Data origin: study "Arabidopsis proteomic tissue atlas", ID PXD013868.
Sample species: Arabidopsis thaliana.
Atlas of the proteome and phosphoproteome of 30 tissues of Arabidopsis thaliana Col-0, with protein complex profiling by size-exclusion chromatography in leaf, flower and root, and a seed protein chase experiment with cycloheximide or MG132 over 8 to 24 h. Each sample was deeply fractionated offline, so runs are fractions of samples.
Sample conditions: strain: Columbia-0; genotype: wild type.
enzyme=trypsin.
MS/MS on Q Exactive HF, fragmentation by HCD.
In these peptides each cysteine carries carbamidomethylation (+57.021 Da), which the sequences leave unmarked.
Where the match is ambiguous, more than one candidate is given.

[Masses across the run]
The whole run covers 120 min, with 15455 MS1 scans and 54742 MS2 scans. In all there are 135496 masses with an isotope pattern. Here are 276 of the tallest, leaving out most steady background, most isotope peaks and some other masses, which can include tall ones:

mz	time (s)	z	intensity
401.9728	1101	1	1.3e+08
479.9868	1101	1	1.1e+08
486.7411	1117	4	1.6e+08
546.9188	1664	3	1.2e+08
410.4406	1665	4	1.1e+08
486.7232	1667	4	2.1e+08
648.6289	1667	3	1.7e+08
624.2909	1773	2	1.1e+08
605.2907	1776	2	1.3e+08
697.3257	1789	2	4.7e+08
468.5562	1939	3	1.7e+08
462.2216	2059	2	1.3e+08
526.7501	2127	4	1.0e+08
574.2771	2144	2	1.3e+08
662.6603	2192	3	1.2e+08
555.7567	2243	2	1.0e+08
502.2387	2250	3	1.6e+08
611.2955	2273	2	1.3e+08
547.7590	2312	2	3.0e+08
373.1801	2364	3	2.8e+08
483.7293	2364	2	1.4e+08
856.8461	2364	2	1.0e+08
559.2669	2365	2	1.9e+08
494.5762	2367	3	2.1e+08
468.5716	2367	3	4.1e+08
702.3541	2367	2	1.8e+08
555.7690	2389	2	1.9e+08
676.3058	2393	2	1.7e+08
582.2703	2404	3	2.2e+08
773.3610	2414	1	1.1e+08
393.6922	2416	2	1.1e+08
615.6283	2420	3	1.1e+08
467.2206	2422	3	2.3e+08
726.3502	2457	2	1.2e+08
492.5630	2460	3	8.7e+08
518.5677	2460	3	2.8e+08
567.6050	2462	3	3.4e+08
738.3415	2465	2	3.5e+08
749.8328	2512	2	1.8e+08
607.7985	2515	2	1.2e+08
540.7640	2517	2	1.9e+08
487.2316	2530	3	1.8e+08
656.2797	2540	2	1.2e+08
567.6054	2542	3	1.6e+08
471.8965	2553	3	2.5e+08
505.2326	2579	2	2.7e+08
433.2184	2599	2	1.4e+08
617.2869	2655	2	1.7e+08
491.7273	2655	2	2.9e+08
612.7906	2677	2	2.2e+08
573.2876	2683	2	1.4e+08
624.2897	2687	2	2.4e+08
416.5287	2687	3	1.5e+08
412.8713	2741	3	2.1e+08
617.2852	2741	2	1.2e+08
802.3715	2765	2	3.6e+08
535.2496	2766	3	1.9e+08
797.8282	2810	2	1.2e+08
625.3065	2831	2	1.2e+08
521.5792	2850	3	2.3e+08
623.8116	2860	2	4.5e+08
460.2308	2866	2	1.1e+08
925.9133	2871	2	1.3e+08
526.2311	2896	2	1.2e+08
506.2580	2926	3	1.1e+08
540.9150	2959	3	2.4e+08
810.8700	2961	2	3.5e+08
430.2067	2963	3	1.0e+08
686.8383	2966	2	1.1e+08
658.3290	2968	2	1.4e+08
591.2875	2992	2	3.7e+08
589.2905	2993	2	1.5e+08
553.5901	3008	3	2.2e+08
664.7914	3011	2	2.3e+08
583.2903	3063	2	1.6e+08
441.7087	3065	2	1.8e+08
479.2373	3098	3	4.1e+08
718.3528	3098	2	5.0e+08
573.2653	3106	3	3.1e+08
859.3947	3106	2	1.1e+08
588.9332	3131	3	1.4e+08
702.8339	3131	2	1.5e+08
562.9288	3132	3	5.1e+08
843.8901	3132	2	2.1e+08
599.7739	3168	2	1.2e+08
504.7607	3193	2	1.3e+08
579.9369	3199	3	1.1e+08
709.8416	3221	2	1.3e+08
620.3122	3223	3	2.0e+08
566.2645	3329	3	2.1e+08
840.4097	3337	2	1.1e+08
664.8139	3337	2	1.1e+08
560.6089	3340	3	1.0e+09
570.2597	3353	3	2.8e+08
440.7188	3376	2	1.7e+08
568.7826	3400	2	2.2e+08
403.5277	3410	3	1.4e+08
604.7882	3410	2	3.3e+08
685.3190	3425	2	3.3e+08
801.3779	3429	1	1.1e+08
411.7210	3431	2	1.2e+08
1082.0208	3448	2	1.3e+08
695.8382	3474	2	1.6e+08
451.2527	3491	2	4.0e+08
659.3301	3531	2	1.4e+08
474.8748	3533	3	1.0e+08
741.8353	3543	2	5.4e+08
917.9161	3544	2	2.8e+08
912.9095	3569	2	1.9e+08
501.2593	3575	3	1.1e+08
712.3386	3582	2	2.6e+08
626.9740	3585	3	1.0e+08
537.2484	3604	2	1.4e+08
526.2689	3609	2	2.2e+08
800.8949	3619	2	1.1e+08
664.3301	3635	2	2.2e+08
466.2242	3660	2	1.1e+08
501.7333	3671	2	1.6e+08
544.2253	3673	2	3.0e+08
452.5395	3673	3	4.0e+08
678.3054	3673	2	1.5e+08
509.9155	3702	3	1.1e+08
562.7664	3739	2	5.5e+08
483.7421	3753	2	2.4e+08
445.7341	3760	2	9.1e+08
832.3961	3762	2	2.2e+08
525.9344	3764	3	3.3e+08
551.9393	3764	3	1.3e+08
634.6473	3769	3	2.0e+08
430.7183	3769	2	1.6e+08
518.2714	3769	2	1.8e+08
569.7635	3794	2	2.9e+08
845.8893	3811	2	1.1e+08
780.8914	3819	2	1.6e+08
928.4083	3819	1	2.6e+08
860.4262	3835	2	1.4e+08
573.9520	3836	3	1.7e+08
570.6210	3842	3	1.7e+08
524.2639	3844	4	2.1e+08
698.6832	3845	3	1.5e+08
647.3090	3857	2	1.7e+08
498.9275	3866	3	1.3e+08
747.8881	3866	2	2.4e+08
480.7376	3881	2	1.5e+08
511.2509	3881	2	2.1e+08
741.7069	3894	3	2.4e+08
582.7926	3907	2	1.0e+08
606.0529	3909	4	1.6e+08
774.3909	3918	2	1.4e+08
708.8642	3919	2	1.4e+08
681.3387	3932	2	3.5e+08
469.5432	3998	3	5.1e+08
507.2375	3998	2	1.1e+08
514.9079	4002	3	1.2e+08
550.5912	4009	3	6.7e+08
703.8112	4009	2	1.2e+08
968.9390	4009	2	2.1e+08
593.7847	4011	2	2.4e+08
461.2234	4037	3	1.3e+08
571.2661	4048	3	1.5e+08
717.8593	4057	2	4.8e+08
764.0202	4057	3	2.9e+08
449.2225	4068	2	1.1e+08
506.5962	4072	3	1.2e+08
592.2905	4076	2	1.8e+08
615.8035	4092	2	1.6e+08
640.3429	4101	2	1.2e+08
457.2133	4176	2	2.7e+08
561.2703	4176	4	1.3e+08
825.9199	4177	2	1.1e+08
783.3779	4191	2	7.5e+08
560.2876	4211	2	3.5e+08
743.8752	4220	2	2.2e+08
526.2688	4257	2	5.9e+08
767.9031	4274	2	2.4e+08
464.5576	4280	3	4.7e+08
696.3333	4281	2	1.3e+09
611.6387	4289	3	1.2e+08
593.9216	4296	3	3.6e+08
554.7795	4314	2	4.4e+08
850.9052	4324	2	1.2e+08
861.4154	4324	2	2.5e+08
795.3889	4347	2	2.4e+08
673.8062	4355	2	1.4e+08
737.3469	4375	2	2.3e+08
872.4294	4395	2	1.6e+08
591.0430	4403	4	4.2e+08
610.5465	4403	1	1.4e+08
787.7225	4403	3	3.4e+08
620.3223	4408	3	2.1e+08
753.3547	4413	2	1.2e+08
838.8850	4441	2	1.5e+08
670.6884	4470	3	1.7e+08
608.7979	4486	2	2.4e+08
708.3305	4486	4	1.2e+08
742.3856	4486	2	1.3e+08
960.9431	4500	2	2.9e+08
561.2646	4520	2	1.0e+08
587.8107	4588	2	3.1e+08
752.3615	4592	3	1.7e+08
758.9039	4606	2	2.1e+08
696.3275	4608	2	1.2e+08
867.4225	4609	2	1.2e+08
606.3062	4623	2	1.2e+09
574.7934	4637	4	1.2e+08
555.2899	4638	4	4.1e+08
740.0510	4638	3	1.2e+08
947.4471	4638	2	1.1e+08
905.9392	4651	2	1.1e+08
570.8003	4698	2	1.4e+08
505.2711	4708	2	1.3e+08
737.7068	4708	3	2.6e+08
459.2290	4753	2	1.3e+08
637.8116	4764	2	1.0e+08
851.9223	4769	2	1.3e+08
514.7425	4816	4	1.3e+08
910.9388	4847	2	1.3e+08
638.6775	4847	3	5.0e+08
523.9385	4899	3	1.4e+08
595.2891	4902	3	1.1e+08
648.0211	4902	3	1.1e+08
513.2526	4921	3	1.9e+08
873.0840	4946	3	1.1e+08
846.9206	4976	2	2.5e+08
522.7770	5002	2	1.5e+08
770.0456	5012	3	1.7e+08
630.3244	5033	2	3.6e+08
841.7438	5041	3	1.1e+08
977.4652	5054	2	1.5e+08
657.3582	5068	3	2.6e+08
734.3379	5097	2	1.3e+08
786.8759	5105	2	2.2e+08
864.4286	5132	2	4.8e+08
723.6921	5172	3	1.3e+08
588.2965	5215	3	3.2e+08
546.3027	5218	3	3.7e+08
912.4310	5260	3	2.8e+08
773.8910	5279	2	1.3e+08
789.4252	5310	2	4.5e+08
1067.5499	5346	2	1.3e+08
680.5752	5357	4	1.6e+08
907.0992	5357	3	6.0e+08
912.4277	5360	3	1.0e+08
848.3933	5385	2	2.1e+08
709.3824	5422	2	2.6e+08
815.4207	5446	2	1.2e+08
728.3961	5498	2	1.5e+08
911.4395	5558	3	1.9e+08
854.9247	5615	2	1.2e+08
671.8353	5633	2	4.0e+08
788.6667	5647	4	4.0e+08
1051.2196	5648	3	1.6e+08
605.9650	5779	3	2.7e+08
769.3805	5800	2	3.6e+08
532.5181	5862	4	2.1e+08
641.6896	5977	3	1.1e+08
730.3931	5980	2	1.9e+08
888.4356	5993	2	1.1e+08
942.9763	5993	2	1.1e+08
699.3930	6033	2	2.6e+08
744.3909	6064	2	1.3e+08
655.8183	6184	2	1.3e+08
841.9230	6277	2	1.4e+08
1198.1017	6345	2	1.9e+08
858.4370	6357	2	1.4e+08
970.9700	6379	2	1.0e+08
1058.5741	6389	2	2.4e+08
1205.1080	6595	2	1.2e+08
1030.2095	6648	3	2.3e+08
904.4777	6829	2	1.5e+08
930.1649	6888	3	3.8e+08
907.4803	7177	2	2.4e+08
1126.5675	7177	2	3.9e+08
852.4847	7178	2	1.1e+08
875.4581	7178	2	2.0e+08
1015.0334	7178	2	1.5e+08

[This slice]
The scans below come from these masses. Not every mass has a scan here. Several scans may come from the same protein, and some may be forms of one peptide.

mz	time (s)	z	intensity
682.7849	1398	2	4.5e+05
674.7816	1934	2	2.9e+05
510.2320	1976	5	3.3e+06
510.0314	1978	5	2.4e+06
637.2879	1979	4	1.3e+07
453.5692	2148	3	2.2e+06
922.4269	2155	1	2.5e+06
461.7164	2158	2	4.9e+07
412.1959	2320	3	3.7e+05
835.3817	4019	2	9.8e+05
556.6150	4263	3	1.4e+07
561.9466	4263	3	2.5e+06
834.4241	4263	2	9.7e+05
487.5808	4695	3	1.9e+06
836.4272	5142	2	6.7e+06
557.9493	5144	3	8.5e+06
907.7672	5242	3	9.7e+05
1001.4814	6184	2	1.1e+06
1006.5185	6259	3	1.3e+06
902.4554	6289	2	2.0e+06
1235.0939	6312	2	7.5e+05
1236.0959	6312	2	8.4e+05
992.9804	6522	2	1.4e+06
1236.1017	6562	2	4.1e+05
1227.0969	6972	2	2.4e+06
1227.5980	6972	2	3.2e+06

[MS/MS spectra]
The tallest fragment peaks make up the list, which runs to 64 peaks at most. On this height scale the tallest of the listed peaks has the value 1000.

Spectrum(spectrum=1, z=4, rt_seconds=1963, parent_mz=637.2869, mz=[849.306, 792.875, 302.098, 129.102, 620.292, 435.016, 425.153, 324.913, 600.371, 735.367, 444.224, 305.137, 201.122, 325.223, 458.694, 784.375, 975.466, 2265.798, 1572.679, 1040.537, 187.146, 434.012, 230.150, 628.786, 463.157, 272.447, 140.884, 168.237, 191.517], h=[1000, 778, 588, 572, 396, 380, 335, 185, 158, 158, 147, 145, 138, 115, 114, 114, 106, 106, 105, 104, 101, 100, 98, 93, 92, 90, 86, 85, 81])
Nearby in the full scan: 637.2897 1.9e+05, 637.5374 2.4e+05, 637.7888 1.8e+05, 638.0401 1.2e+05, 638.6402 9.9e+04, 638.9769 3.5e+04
Annotation: 600.371 is y5, 1040.537 is y9, 735.367 is y13 2+, 792.875 is y14 2+ +D, 230.150 is b2 +TK, 849.306 is b8, 425.153 is b8 2+, 129.102 is y1-H2O, 784.375 is y14-NH3 2+, 325.223 is int PVK
Proposed sequence: TKCDGGDDIDDVQSHSTDEPVKK
Certainty: 0.90
From: DNA-directed RNA polymerase II subunit RPB1 (NRPB1, P18616)

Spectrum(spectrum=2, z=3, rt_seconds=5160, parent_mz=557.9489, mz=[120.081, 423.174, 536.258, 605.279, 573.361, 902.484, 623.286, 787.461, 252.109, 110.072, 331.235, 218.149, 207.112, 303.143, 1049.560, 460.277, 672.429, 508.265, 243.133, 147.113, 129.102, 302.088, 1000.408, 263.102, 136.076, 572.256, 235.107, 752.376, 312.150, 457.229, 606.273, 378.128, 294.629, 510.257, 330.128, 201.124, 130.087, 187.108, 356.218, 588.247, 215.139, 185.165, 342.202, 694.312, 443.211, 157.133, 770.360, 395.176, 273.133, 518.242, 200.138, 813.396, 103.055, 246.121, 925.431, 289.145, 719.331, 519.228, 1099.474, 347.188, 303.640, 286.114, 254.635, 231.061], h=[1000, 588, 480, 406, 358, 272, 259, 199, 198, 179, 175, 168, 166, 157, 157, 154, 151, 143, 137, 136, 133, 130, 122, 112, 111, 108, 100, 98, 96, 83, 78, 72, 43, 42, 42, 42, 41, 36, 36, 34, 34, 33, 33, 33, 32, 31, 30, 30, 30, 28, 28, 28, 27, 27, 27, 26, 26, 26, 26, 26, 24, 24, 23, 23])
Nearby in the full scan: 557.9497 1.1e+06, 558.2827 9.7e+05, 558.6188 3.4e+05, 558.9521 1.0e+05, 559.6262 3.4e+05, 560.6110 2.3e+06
Annotation: 147.113 is y1 +K, 218.149 is y2 +A, 331.235 is y3 +I, 460.277 is y4 +E, 573.361 is y5 +I, 672.429 is y6 +V, 787.461 is y7 +D, 902.484 is y8 +D, 1049.560 is y9 +F, 252.109 is b2 +HN, 423.174 is b4 +GN, 536.258 is b5 +I, 623.286 is b6 +S, 312.150 is b6 2+, 770.360 is b7 +F, 1000.408 is b9 +DD, 1099.474 is b10 +V, 129.102 is y1-H2O, 130.087 is y1-NH3, 200.138 is y2-H2O, 201.124 is y2-NH3, 518.242 is b5-H2O, 519.228 is b5-NH3, 605.279 is b6-H2O, 303.143 is b6-H2O 2+, 303.640 is b6-NH3 2+, 719.331 is b13-NH3 2+, 395.176 is a4, 508.265 is a5, 207.112 is int SF-CO, 215.139 is int IE-CO, 231.061 is int DD, 235.107 is int SF, 243.133 is int IE, 263.102 is int FD, 286.114 is int NGN, 330.128 is int DDV, 342.202 is int VIE, 356.218 is int IEI, 378.128 is int FDD, 443.211 is int DDVI, 457.229 is int DVIE, 110.072 is imm H, 120.081 is imm F
Proposed sequence: HNGNISFDDVIEIAK
Certainty: 0.99
From: Large ribosomal subunit protein uL11x (RPL12C, Q9FF52)

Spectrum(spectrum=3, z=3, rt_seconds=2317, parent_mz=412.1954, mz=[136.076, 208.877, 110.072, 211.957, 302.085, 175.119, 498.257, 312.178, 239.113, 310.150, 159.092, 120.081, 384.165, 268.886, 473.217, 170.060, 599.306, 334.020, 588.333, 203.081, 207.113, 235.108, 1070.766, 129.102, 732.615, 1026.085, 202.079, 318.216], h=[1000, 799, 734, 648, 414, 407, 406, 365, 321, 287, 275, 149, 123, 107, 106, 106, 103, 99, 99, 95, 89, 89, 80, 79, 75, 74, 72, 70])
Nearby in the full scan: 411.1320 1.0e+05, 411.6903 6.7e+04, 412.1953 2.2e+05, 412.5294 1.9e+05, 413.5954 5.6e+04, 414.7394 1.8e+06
Annotation: 175.119 is y1 +R, 312.178 is y2 +H, 498.257 is y3 +W, 599.306 is y4 +T, 239.113 is b2 +TH, 310.150 is b3 +A, 473.217 is b4 +Y, 207.113 is int AY-CO, 235.108 is int AY, 110.072 is imm H, 136.076 is imm Y, 159.092 is imm W
Proposed sequence: THAYYTWHR
Certainty: 0.99
From: Purple acid phosphatase 25 (PAP25, O23244)

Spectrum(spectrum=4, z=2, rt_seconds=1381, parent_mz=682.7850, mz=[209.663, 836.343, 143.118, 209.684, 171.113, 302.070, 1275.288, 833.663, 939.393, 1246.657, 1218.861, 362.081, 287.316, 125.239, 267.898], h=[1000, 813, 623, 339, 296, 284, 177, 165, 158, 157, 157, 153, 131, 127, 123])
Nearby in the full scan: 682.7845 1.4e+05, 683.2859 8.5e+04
Annotation: 836.343 is y7, 171.113 is b2 +GI, 143.118 is a2
Proposed sequence: GIENDPSNEDM(ox)K
Certainty: 0.60
From: F20D22.10 protein (F20D22.10, O64494), if the peptide is right

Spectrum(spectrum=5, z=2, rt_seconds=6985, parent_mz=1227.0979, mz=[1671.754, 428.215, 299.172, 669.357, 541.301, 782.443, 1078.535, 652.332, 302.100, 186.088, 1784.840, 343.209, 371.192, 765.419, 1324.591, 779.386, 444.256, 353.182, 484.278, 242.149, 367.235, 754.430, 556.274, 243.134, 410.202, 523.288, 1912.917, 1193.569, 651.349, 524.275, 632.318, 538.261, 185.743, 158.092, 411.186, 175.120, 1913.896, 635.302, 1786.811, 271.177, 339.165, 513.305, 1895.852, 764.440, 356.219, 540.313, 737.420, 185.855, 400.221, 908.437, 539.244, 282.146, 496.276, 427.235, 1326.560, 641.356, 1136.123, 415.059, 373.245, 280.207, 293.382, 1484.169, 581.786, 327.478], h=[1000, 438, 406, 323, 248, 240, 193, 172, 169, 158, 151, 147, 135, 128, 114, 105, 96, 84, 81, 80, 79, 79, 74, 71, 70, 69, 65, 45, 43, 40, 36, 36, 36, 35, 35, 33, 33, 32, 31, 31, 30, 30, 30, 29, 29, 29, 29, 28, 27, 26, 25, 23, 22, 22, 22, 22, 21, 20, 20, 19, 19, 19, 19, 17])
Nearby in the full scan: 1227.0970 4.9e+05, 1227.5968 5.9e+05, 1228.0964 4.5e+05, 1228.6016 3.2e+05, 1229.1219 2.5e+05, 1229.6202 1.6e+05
Annotation: 175.120 is y1 +R, 343.209 is y3 +PA, 444.256 is y4 +T, 632.318 is y6 +GM, 779.386 is y7 +F, 908.437 is y8 +E, 1078.535 is y10 +GL, 1193.569 is y11 +D, 1324.591 is y12 +M, 1671.754 is y15 +PSY, 1784.840 is y16 +L, 1912.917 is y17 +Q, 186.088 is b2 +NA, 299.172 is b3 +I, 428.215 is b4 +E, 541.301 is b5 +L, 669.357 is b6 +Q, 782.443 is b7 +L, 427.235 is y4-NH3, 1895.852 is y17-NH3, 282.146 is b3-NH3, 410.202 is b4-H2O, 411.186 is b4-NH3, 523.288 is b5-H2O, 524.275 is b5-NH3, 651.349 is b6-H2O, 652.332 is b6-NH3, 764.440 is b7-H2O, 765.419 is b7-NH3, 158.092 is a2, 271.177 is a3, 400.221 is a4, 513.305 is a5, 242.149 is int LQ, 243.134 is int IE, 353.182 is int ELQ-H2O, 356.219 is int IEL, 371.192 is int ELQ, 484.278 is int IELQ
Proposed sequence: NAIELQLPSYMDGLEFGMTPAR
Certainty: 0.99
From: DNA-directed RNA polymerase II subunit RPB1 (NRPB1, P18616)

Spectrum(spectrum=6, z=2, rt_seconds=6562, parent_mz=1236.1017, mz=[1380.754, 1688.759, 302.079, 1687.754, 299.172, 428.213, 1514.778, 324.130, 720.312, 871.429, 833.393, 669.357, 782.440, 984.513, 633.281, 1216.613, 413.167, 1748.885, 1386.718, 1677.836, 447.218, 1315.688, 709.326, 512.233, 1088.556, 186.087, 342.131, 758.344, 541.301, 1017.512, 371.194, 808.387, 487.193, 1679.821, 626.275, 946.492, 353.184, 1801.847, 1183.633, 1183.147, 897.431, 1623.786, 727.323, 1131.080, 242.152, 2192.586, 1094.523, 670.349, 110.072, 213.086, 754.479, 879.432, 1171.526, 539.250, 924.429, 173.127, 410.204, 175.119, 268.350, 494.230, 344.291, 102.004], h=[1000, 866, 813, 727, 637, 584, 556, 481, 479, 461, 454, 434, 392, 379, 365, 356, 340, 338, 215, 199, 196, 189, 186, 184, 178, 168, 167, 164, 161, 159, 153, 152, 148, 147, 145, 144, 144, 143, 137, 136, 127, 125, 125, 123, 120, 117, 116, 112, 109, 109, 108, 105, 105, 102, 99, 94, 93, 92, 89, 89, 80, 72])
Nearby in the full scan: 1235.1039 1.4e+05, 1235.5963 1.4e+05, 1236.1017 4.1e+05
Annotation: 175.119 is y1 +R, 924.429 is y8, 1094.523 is y10 +GL, 1687.754 is y15, 186.087 is b2 +NA, 299.172 is b3 +I, 428.213 is b4 +E, 541.301 is b5 +L, 669.357 is b6 +Q, 782.440 is b7 +L, 410.204 is b4-H2O, 353.184 is int ELQ-H2O, 371.194 is int ELQ, 1688.759 is y15 13C
Proposed sequence: NAIELQLPSYMDGLEFGM(ox)TPAR picked at isotope +2
Certainty: 0.85
From: DNA-directed RNA polymerase II subunit RPB1 (NRPB1, P18616)

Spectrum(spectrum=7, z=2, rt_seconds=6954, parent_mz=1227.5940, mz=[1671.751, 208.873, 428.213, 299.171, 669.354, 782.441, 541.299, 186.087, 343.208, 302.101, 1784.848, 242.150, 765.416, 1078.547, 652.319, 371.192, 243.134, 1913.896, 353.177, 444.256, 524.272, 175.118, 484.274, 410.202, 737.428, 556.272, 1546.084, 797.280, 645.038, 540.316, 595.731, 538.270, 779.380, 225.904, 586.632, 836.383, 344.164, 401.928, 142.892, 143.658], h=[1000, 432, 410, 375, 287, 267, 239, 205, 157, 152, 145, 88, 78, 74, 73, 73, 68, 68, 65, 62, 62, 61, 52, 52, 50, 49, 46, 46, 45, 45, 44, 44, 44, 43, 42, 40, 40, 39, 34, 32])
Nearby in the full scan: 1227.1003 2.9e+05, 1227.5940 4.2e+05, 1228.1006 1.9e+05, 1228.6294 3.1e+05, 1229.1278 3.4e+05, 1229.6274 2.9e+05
Annotation: 175.118 is y1 +R, 343.208 is y3 +PA, 444.256 is y4 +T, 779.380 is y7 +FGM, 1078.547 is y10 +GLE, 1671.751 is y15, 836.383 is y15 2+, 1784.848 is y16 +L, 186.087 is b2 +NA, 299.171 is b3 +I, 428.213 is b4 +E, 541.299 is b5 +L, 669.354 is b6 +Q, 782.441 is b7 +L, 410.202 is b4-H2O, 524.272 is b5-NH3, 765.416 is b7-NH3, 242.150 is int LQ, 243.134 is int IE, 371.192 is int ELQ, 484.274 is int IELQ
Proposed sequence: NAIELQLPSYMDGLEFGMTPAR picked at isotope +1
Certainty: 0.99
From: DNA-directed RNA polymerase II subunit RPB1 (NRPB1, P18616)

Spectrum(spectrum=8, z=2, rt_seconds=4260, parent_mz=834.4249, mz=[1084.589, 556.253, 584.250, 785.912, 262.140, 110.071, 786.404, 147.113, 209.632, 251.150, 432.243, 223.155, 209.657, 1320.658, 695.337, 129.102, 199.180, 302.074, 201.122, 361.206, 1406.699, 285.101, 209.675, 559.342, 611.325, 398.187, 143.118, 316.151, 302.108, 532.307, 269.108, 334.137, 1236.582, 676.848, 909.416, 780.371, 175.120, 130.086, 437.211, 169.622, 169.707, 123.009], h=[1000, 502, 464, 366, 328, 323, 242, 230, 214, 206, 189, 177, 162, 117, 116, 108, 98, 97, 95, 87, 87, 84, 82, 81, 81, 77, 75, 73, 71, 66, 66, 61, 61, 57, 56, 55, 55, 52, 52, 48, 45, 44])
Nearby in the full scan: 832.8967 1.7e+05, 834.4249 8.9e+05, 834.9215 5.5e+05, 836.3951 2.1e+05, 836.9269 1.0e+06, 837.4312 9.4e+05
Annotation: 147.113 is y1 +K, 262.140 is y2 +D, 361.206 is y3 +V, 432.243 is y4 +A, 1084.589 is y10, 611.325 is y11 2+ +H, 676.848 is y12 2+ +M, 201.122 is b2 +IS, 316.151 is b3 +D, 584.250 is b5 +MH, 780.371 is b7 +PV, 909.416 is b8 +E, 1236.582 is b11 +IVD, 1406.699 is b13 +AV, 129.102 is y1-H2O, 130.086 is y1-NH3, 556.253 is a5, 269.108 is int MH, 110.071 is imm H
Proposed sequence: ISDMHPVEIVDAVDK
Certainty: 0.90
From: DNA-directed RNA polymerase II subunit RPB1 (NRPB1, P18616)

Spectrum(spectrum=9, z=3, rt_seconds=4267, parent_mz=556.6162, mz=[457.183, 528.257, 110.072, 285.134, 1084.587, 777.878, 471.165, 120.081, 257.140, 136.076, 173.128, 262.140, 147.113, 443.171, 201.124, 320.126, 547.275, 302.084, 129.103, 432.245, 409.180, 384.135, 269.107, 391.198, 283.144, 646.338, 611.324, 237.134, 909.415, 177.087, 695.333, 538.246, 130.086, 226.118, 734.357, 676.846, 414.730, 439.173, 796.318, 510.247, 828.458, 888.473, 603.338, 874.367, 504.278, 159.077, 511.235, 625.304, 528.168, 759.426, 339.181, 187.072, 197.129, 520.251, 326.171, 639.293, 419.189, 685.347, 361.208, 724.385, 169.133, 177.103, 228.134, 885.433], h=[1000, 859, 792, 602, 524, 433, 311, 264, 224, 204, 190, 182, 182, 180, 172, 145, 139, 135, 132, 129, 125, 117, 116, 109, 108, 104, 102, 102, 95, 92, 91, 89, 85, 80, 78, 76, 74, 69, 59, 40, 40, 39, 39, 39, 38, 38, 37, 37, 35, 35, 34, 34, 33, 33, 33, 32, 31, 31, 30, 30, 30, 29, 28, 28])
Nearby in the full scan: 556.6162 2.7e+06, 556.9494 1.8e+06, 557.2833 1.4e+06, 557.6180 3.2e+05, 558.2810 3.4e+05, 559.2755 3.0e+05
Same neutral mass as scan 8, at another charge and at about the same time. The peaks in common include that scan's b8, y1, y2, y3, y4, y10, y11 2+ and y12 2+.
Annotation: 147.113 is y1 +K, 262.140 is y2 +D, 361.208 is y3 +V, 432.245 is y4 +A, 547.275 is y5 +D, 646.338 is y6 +V, 759.426 is y7 +I, 888.473 is y8 +E, 1084.587 is y10 +PV, 611.324 is y11 2+ +H, 676.846 is y12 2+ +M, 734.357 is y13 2+ +D, 777.878 is y14 2+ +S, 201.124 is b2 +IS, 909.415 is b8, 129.103 is y1-H2O, 130.086 is y1-NH3, 173.128 is a2, 326.171 is int PVE, 384.135 is int DMH, 471.165 is int SDMH, 110.072 is imm H
Proposed sequence: ISDMHPVEIVDAVDK
Certainty: 0.99
From: DNA-directed RNA polymerase II subunit RPB1 (NRPB1, P18616)

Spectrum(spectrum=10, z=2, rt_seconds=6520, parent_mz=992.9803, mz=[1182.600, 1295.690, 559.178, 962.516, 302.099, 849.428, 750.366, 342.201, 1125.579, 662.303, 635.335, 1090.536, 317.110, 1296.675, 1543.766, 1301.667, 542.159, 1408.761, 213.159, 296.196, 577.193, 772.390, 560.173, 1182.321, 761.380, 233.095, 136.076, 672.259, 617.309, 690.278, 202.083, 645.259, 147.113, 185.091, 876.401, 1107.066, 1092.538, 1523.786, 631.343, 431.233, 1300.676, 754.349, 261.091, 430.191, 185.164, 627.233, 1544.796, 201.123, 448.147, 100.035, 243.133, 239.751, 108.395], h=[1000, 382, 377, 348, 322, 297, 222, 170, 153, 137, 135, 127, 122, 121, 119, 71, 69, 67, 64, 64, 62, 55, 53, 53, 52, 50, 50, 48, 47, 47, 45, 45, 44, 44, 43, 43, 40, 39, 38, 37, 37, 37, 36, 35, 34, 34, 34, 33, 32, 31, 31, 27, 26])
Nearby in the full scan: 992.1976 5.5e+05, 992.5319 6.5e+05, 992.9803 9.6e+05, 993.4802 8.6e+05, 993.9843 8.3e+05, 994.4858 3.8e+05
Annotation: 147.113 is y1 +K, 635.335 is y6, 750.366 is y7 +D, 849.428 is y8 +V, 962.516 is y9 +I, 1125.579 is y10 +Y, 1182.600 is y11 +G, 1295.690 is y12 +L, 1408.761 is y13 +L, 1523.786 is y14 +D, 261.091 is b2 +EM, 577.193 is b5 +SND, 690.278 is b6 +L, 559.178 is b5-H2O, 233.095 is a2, 185.164 is int IV-CO, 201.123 is int SL, 202.083 is int SN, 213.159 is int IV, 317.110 is int SND, 342.201 is int DLL, 430.191 is int SNDL, 448.147 is int MSND, 136.076 is imm Y
Proposed sequence: EMSNDLLGYIVDNSSSLK
Certainty: 0.99
From: Uncharacterized protein At2g06040 (Q0WNX6)

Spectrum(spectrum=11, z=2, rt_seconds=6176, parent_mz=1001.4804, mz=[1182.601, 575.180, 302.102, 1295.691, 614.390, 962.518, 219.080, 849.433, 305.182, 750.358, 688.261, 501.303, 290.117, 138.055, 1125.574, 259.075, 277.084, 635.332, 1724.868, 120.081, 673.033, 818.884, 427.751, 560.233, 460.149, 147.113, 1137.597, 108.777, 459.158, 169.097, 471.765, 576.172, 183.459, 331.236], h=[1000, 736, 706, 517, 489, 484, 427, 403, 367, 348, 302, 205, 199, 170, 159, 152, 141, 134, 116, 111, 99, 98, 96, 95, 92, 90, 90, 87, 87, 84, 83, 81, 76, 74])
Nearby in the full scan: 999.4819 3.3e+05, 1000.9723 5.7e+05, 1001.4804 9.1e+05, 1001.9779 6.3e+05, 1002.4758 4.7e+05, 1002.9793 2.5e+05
Annotation: 147.113 is y1 +K, 635.332 is y6, 750.358 is y7 +D, 849.433 is y8 +V, 962.518 is y9 +I, 1125.574 is y10 +Y, 1182.601 is y11 +G, 1295.691 is y12 +L, 1724.868 is y16, 277.084 is b2 +EM(ox), 259.075 is b2-H2O, 460.149 is b4-H2O, 575.180 is b5-H2O, 688.261 is b6-H2O
Proposed sequence: EM(ox)SNDLLGYIVDNSSSLK picked at isotope +1
Certainty: 0.99
From: Uncharacterized protein At2g06040 (Q0WNX6)

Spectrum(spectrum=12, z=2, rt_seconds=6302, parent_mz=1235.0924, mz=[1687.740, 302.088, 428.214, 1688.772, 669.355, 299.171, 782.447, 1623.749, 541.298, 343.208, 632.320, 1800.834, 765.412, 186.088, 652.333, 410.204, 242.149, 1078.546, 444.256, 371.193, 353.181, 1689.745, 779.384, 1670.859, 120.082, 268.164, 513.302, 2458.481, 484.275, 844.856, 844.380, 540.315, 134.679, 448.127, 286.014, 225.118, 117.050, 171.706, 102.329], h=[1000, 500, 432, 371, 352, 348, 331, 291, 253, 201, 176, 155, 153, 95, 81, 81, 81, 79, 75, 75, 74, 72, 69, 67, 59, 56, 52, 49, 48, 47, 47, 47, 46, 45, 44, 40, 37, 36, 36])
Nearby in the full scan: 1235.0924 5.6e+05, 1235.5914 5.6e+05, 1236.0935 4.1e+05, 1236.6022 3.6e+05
Relative to scan 5, this peptide measures about 15.99 Da heavier. The peaks in common include scan 5's b5, b6, b7, y3, y4, y6, y7 and y10. Moved by the same mass: scan 5's y15 to 1687.740, y16 to 1800.834.
Annotation: 343.208 is y3 +PAR, 444.256 is y4 +T, 632.320 is y6 +GM, 779.384 is y7 +F, 1078.546 is y10 +GLE, 1687.740 is y15, 844.380 is y15 2+, 1800.834 is y16 +L, 186.088 is b2 +NA, 299.171 is b3 +I, 428.214 is b4 +E, 541.298 is b5 +L, 669.355 is b6 +Q, 782.447 is b7 +L, 1623.749 is y15-CH4SO, 410.204 is b4-H2O, 652.333 is b6-NH3, 765.412 is b7-NH3, 513.302 is a5, 242.149 is int LQ, 353.181 is int ELQ-H2O, 371.193 is int ELQ, 484.275 is int IELQ, 120.082 is imm F
Proposed sequence: NAIELQLPSYM(ox)DGLEFGMTPAR
Certainty: 0.99
From: DNA-directed RNA polymerase II subunit RPB1 (NRPB1, P18616)

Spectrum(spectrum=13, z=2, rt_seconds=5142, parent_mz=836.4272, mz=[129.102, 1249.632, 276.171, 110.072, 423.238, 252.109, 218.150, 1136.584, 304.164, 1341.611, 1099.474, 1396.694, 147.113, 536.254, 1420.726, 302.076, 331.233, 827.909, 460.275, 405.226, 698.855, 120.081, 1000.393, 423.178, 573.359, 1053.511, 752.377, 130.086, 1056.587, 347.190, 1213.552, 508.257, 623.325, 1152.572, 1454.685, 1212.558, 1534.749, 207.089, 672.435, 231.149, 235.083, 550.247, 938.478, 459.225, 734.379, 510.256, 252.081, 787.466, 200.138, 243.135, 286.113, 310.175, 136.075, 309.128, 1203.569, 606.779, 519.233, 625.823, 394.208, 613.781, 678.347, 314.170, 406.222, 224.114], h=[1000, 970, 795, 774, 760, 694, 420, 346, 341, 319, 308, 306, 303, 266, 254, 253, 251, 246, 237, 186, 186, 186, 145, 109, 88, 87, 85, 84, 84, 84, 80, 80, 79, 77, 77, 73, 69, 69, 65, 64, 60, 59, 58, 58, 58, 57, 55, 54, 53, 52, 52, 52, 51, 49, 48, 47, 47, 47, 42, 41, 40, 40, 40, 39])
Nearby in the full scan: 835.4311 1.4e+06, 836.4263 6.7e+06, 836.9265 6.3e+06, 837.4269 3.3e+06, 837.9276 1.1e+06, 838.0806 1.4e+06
The same neutral mass as scan 2, in a different charge state and at about the same time. Shared peaks include that scan's b10, y1, y2, y3, y4, y5, y6 and y7.
Annotation: 147.113 is y1 +K, 218.150 is y2 +A, 331.233 is y3 +I, 460.275 is y4 +E, 573.359 is y5 +I, 672.435 is y6 +V, 787.466 is y7 +D, 1136.584 is y10 +SFD, 1420.726 is y13 +GNI, 1534.749 is y14 +N, 252.109 is b2 +HN, 309.128 is b3 +G, 423.178 is b4 +N, 536.254 is b5 +I, 1000.393 is b9, 1099.474 is b10 +V, 550.247 is b10 2+, 1212.558 is b11 +I, 606.779 is b11 2+, 1341.611 is b12 +E, 1454.685 is b13 +I, 129.102 is y1-H2O, 130.086 is y1-NH3, 200.138 is y2-H2O, 235.083 is b2-NH3, 519.233 is b5-NH3, 224.114 is a2, 827.909 is parent-NH3 2+, 243.135 is int IE, 286.113 is int NGN, 314.170 is int EIA, 110.072 is imm H, 120.081 is imm F, 1213.552 is b11 13C
Proposed sequence: HNGNISFDDVIEIAK
Certainty: 0.90
From: Large ribosomal subunit protein uL11x (RPL12C, Q9FF52)

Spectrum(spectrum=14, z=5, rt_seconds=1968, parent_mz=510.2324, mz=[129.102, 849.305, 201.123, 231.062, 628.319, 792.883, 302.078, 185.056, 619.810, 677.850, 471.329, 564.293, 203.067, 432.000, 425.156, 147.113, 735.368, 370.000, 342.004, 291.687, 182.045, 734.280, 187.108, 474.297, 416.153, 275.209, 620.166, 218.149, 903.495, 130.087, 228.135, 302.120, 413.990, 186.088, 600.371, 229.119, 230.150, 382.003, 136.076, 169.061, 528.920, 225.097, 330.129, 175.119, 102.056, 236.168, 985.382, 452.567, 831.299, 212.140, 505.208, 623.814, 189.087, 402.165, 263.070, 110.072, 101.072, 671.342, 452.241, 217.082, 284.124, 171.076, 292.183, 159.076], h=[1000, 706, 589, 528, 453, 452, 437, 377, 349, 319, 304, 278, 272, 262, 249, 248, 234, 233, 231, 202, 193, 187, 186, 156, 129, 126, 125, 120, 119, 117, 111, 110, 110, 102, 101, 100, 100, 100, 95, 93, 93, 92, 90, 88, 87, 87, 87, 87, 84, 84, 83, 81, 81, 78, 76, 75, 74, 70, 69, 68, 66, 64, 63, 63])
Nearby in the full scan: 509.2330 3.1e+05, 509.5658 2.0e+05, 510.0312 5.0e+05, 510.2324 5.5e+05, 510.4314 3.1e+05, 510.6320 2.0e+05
Annotation: 147.113 is y1 +K, 275.209 is y2 +K, 471.329 is y4 +PV, 236.168 is y4 2+, 600.371 is y5 +E, 452.241 is y8 2+ +STD, 564.293 is y10 2+ +SH, 628.319 is y11 2+ +Q, 677.850 is y12 2+ +V, 735.368 is y13 2+ +D, 792.883 is y14 2+ +D, 528.920 is y14 3+, 230.150 is b2 +TK, 505.208 is b4 +CD, 734.280 is b7 +GGD, 849.305 is b8 +D, 425.156 is b8 2+, 129.102 is y1-H2O, 130.087 is y1-NH3, 291.687 is y5-H2O 2+, 619.810 is y11-NH3 2+, 212.140 is b2-H2O, 831.299 is b8-H2O, 416.153 is b8-H2O 2+, 171.076 is int ST-H2O, 189.087 is int ST, 201.123 is int DI-CO, 203.067 is int DD-CO, 217.082 is int TD, 225.097 is int SH, 228.135 is int VQ, 229.119 is int DI, 231.062 is int DD, 330.129 is int DDV, 101.072 is imm Q, 102.056 is imm E, 110.072 is imm H
Proposed sequence: TKCDGGDDIDDVQSHSTDEPVKK picked at isotope +1
Certainty: 0.99
From: DNA-directed RNA polymerase II subunit RPB1 (NRPB1, P18616)

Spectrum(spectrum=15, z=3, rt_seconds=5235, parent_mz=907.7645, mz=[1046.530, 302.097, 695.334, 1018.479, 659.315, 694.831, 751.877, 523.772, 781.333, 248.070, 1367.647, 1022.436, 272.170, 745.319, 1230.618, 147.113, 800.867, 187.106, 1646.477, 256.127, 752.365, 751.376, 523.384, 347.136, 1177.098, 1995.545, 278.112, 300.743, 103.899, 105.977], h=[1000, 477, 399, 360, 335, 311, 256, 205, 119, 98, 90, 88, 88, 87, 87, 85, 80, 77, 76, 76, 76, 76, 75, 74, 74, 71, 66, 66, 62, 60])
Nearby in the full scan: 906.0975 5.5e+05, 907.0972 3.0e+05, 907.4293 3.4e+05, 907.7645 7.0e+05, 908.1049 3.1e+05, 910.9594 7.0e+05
Annotation: no ion series assigned
Proposed sequence: no confident match

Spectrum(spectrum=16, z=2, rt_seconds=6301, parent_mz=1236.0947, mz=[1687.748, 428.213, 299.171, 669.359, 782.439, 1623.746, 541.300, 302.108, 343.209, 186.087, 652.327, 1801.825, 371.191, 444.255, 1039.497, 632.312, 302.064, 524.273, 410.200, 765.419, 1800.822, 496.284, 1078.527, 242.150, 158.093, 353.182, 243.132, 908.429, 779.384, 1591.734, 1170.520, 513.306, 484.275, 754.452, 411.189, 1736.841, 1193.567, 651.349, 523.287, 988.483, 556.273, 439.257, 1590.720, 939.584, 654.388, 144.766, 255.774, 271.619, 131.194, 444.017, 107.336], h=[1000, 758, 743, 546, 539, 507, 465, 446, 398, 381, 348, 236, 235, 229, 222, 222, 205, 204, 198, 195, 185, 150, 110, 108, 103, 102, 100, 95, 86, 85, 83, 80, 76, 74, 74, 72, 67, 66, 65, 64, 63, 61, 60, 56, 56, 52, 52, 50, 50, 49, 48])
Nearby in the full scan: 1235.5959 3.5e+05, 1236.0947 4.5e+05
Annotation: 343.209 is y3 +PAR, 444.255 is y4 +T, 632.312 is y6 +GM, 779.384 is y7 +F, 908.429 is y8 +E, 1078.527 is y10 +GL, 1193.567 is y11 +D, 1687.748 is y15, 1800.822 is y16 +L, 186.087 is b2 +NA, 299.171 is b3 +I, 428.213 is b4 +E, 541.300 is b5 +L, 669.359 is b6 +Q, 782.439 is b7 +L, 1623.746 is y15-CH4SO, 410.200 is b4-H2O, 411.189 is b4-NH3, 523.287 is b5-H2O, 524.273 is b5-NH3, 651.349 is b6-H2O, 652.327 is b6-NH3, 765.419 is b7-NH3, 158.093 is a2, 513.306 is a5, 242.150 is int LQ, 243.132 is int IE, 353.182 is int ELQ-H2O, 371.191 is int ELQ, 484.275 is int IELQ, 1801.825 is y16 13C
Proposed sequence: NAIELQLPSYM(ox)DGLEFGMTPAR picked at isotope +2
Certainty: 0.99
From: DNA-directed RNA polymerase II subunit RPB1 (NRPB1, P18616)

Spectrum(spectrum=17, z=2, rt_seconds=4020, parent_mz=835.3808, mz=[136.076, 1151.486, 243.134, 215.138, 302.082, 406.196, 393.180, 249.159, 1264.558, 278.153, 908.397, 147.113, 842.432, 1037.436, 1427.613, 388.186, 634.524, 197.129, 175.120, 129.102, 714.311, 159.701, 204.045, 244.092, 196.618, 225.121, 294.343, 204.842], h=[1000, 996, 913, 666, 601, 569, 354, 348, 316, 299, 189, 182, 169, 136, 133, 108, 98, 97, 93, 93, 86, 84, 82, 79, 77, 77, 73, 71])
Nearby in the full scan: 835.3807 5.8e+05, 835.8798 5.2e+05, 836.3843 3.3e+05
Annotation: 147.113 is y1 +K, 278.153 is y2 +M, 393.180 is y3 +D, 908.397 is y7, 1037.436 is y8 +E, 1151.486 is y9 +N, 1264.558 is y10 +I, 1427.613 is y11 +Y, 714.311 is y11 2+, 243.134 is b2 +EL, 406.196 is b3 +Y, 129.102 is y1-H2O, 225.121 is b2-H2O, 388.186 is b3-H2O, 215.138 is a2, 244.092 is int NE, 136.076 is imm Y
Proposed sequence: ELYINECQNIDMK
Certainty: 0.99
From: Uncharacterized protein At2g06040 (Q0WNX6)

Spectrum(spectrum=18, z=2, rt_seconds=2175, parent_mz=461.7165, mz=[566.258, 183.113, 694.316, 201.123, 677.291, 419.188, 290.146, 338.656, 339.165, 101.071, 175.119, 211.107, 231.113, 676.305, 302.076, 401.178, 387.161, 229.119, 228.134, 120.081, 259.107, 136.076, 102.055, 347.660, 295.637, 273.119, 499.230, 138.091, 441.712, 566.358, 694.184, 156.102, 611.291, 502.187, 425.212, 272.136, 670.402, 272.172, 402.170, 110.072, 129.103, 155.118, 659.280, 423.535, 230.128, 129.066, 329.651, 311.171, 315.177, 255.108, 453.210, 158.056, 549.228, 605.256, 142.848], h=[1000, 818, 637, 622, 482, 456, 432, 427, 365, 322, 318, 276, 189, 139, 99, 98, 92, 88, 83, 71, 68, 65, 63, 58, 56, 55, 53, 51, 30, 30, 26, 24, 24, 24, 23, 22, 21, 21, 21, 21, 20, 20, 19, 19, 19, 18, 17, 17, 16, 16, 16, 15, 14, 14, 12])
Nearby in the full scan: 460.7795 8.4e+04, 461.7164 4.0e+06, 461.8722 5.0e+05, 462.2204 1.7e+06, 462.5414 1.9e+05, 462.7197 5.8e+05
Annotation: 175.119 is y1 +R, 290.146 is y2 +D, 419.188 is y3 +E, 566.258 is y4 +F, 694.316 is y5 +Q, 347.660 is y5 2+, 229.119 is b2 +EV, 272.136 is y2-H2O, 273.119 is y2-NH3, 401.178 is y3-H2O, 549.228 is y4-NH3, 676.305 is y5-H2O, 677.291 is y5-NH3, 338.656 is y5-H2O 2+, 211.107 is b2-H2O, 339.165 is b3-H2O, 102.055 is a1, 201.123 is a2, 228.134 is int VQ, 101.071 is imm Q, 120.081 is imm F
Proposed sequence: EVQFEDR
Certainty: 0.99
From: Ras-related protein RABG3e (RABG3E, Q9XI98) (or a close relative)

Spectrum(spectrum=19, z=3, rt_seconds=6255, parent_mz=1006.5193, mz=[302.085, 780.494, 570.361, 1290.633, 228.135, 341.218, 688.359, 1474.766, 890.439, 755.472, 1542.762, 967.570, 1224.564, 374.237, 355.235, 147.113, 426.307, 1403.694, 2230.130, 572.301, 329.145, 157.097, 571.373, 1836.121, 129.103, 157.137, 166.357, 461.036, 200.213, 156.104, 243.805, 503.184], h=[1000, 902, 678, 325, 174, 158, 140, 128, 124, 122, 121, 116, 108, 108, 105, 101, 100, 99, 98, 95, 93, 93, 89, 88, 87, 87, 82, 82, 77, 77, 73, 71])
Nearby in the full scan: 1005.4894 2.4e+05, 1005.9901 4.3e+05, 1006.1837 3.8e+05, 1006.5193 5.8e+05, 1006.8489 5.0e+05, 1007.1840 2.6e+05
Annotation: 147.113 is y1 +K, 374.237 is y3 +NI, 570.361 is y5 +PV, 780.494 is y7 +PL, 890.439 is b7, 1290.633 is b11, 1403.694 is b12 +I, 1474.766 is b13 +A, 129.103 is y1-H2O, 572.301 is b10-H2O 2+, 228.135 is int NI
Proposed sequence: LETDRFQLGTEIATNGDSTWPLPVNIK picked at isotope +2
Certainty: 0.45
Not ruled out: LETDRFQLGTEIATN(deam)GDSTWPLPVNIK picked at isotope +1 (0.45)
Either deamidation, or the instrument picked a heavier isotope.
From: DNA-directed RNA polymerase II subunit RPB1 (NRPB1, P18616)

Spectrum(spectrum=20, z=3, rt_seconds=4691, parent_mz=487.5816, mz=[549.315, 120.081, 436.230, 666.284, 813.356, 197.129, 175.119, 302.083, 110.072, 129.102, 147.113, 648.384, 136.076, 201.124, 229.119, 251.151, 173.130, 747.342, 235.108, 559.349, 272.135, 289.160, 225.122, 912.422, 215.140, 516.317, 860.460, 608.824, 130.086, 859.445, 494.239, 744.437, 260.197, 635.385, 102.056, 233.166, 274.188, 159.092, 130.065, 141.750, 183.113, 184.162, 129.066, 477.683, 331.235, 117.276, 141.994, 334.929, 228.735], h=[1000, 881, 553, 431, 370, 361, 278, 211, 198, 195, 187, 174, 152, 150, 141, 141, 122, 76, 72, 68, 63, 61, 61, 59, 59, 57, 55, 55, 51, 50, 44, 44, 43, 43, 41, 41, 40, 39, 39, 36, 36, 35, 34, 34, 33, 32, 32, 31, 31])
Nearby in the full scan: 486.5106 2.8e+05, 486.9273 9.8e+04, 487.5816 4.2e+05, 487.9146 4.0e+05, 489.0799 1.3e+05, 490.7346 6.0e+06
Annotation: 175.119 is y1 +R, 289.160 is y2 +N, 436.230 is y3 +F, 549.315 is y4 +L, 648.384 is y5 +V, 251.151 is b2 +HL, 494.239 is b4 +QD, 666.284 is b6 +GD, 813.356 is b7 +F, 912.422 is b8 +V, 272.135 is y2-NH3, 110.072 is imm H, 120.081 is imm F
Proposed sequence: HLQDGDFVLFNR
Certainty: 0.99
From: DNA-directed RNA polymerase II subunit RPB1 (NRPB1, P18616)

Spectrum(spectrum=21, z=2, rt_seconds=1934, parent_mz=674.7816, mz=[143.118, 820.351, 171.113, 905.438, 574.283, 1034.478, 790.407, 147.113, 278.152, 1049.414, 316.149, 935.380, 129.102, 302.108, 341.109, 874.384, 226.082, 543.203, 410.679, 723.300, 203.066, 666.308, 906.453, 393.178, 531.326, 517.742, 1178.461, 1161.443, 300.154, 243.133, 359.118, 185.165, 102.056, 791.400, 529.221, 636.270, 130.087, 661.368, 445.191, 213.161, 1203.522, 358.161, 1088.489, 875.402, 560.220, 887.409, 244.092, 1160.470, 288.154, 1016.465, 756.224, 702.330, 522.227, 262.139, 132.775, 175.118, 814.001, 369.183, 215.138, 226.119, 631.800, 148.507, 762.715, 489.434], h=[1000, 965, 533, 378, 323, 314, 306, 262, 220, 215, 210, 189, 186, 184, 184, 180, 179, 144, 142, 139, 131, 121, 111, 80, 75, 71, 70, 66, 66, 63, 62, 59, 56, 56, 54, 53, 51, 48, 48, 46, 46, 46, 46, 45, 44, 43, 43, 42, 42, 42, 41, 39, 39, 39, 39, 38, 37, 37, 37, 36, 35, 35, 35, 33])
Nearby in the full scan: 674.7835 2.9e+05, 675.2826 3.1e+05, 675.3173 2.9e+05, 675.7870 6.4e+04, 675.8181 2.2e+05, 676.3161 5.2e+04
Annotation: 147.113 is y1 +K, 278.152 is y2 +M, 393.178 is y3 +D, 522.227 is y4 +E, 636.270 is y5 +N, 723.300 is y6 +S, 820.351 is y7 +P, 410.679 is y7 2+, 935.380 is y8 +D, 1049.414 is y9 +N, 1178.461 is y10 +E, 171.113 is b2 +GI, 300.154 is b3 +E, 529.221 is b5 +ND, 129.102 is y1-H2O, 130.087 is y1-NH3, 1160.470 is y10-H2O, 1161.443 is y10-NH3, 143.118 is a2, 215.138 is int IE-CO, 226.082 is int EN-H2O, 243.133 is int IE, 244.092 is int EN, 341.109 is int END-H2O, 359.118 is int END, 543.203 is int PSNED, 102.056 is imm E
Proposed sequence: GIENDPSNEDMK
Certainty: 0.90
From: F20D22.10 protein (F20D22.10, O64494)

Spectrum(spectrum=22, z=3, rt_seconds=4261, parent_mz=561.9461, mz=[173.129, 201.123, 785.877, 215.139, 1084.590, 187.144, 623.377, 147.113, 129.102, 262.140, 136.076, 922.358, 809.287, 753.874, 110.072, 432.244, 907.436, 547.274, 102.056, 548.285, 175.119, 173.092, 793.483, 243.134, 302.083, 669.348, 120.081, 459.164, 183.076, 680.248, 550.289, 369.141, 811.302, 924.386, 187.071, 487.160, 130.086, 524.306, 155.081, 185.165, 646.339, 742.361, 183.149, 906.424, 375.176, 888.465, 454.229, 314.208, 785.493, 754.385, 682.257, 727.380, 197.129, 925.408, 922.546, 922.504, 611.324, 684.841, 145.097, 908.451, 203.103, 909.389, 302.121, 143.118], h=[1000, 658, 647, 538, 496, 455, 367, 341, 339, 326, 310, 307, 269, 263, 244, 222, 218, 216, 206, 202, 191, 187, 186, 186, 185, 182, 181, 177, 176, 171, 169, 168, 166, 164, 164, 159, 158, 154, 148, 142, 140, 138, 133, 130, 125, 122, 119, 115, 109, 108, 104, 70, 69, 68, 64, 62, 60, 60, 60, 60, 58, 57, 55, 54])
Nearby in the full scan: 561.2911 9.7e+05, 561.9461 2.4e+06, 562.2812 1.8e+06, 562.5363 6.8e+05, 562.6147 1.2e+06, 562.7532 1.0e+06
Compared with scan 8, the neutral mass is about 15.98 Da heavier. Shared peaks include that scan's b2, y1, y2, y4, y10 and y11 2+. Shifted by that mass, divided by the ion's charge: scan 8's b8 to 925.408, y12 2+ to 684.841.
Annotation: 147.113 is y1 +K, 262.140 is y2 +D, 432.244 is y4 +AV, 547.274 is y5 +D, 646.339 is y6 +V, 888.465 is y8 +EI, 1084.590 is y10 +PV, 611.324 is y11 2+ +H, 684.841 is y12 2+ +M(ox), 742.361 is y13 2+ +D, 785.877 is y14 2+ +S, 201.123 is b2 +IS, 925.408 is b8, 129.102 is y1-H2O, 130.086 is y1-NH3, 753.874 is y14-CH4SO 2+, 173.129 is a2, 487.160 is int SDM(ox)H, 102.056 is imm E, 110.072 is imm H
Proposed sequence: ISDM(ox)HPVEIVDAVDK
Certainty: 0.99
From: DNA-directed RNA polymerase II subunit RPB1 (NRPB1, P18616)

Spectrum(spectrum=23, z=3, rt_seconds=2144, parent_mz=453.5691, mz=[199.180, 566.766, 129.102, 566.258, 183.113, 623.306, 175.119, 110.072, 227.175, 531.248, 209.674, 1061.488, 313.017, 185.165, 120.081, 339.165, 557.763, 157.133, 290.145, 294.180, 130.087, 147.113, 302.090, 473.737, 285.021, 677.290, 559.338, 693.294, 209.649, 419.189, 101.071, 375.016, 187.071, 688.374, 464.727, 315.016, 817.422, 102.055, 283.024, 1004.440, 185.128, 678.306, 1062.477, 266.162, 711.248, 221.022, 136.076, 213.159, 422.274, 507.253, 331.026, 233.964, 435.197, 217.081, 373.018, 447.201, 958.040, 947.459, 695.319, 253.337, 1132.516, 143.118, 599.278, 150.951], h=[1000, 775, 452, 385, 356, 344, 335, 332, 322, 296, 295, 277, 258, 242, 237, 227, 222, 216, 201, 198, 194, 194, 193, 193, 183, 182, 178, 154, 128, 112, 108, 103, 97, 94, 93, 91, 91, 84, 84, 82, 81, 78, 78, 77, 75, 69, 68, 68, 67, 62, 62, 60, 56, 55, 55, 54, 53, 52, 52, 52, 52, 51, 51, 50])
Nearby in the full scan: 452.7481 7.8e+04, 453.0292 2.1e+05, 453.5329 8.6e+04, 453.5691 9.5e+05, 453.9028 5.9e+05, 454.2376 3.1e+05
Annotation: 147.113 is y1 +K, 294.180 is y2 +F, 422.274 is y3 +K, 559.338 is y4 +H, 688.374 is y5 +E, 817.422 is y6 +E, 473.737 is y7 2+ +E, 1061.488 is y8 +D, 531.248 is y8 2+, 1132.516 is y9 +A, 566.766 is y9 2+, 623.306 is y10 2+ +L, 227.175 is b2 +IL, 129.102 is y1-H2O, 130.087 is y1-NH3, 464.727 is y7-H2O 2+, 557.763 is y9-H2O 2+, 199.180 is a2, 157.133 is int LA-CO, 185.128 is int LA, 187.071 is int AD, 266.162 is int HK, 102.055 is imm E, 110.072 is imm H, 120.081 is imm F
Proposed sequence: ILADEEEHKFK
Certainty: 0.99
From: DNA-directed RNA polymerase II subunit RPB1 (NRPB1, P18616)

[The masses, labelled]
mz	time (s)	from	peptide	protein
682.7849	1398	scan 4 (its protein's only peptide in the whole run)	GIENDPSNEDM(ox)K (uncertain)	F20D22.10, if the peptide is right (rests on one peptide)
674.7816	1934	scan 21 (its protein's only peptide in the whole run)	GIENDPSNEDMK	F20D22.10 (rests on one peptide)
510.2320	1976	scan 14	TKCDGGDDIDDVQSHSTDEPVKK picked at isotope +1	NRPB1
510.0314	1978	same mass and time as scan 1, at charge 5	TKCDGGDDIDDVQSHSTDEPVKK	NRPB1
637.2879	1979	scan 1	TKCDGGDDIDDVQSHSTDEPVKK	NRPB1
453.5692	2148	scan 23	ILADEEEHKFK	NRPB1
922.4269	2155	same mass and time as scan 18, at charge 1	EVQFEDR	RABG3E (or a close relative)
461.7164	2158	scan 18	EVQFEDR	RABG3E (or a close relative)
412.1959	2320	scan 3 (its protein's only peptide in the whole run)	THAYYTWHR	PAP25 (rests on one peptide)
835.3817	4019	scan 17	ELYINECQNIDMK	Uncharacterized protein At2g06040 (Q0WNX6)
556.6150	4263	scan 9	ISDMHPVEIVDAVDK	NRPB1
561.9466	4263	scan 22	ISDM(ox)HPVEIVDAVDK	NRPB1
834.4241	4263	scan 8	ISDMHPVEIVDAVDK	NRPB1
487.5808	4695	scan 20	HLQDGDFVLFNR	NRPB1
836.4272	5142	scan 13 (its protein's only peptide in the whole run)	HNGNISFDDVIEIAK	RPL12C (rests on one peptide)
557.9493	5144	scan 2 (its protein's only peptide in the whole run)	HNGNISFDDVIEIAK	RPL12C (rests on one peptide)
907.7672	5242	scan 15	unlabelled	-
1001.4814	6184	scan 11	EM(ox)SNDLLGYIVDNSSSLK picked at isotope +1	Uncharacterized protein At2g06040 (Q0WNX6)
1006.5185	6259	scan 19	LETDRFQLGTEIATNGDSTWPLPVNIK picked at isotope +2 (uncertain)	NRPB1
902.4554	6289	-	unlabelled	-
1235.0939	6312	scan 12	NAIELQLPSYM(ox)DGLEFGMTPAR	NRPB1
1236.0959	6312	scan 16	NAIELQLPSYM(ox)DGLEFGMTPAR picked at isotope +2	NRPB1
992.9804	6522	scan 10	EMSNDLLGYIVDNSSSLK	Uncharacterized protein At2g06040 (Q0WNX6)
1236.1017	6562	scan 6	NAIELQLPSYMDGLEFGM(ox)TPAR picked at isotope +2	NRPB1
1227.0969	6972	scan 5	NAIELQLPSYMDGLEFGMTPAR	NRPB1
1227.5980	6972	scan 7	NAIELQLPSYMDGLEFGMTPAR picked at isotope +1	NRPB1

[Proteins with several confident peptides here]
- Scans 1, 5, 6, 7, 8, 9, 12, 14, 16, 19, 20, 22 and 23: 6 peptides of DNA-directed RNA polymerase II subunit RPB1 (NRPB1, P18616). These scans cover residues 112-122, 145-167, 449-460, 955-981, 998-1012 and 1473-1494 of its 1839 residues.
- Scans 10, 11 and 17: 2 peptides of Uncharacterized protein At2g06040 (Q0WNX6). These scans cover residues 540-552 and 705-722 of its 762 residues.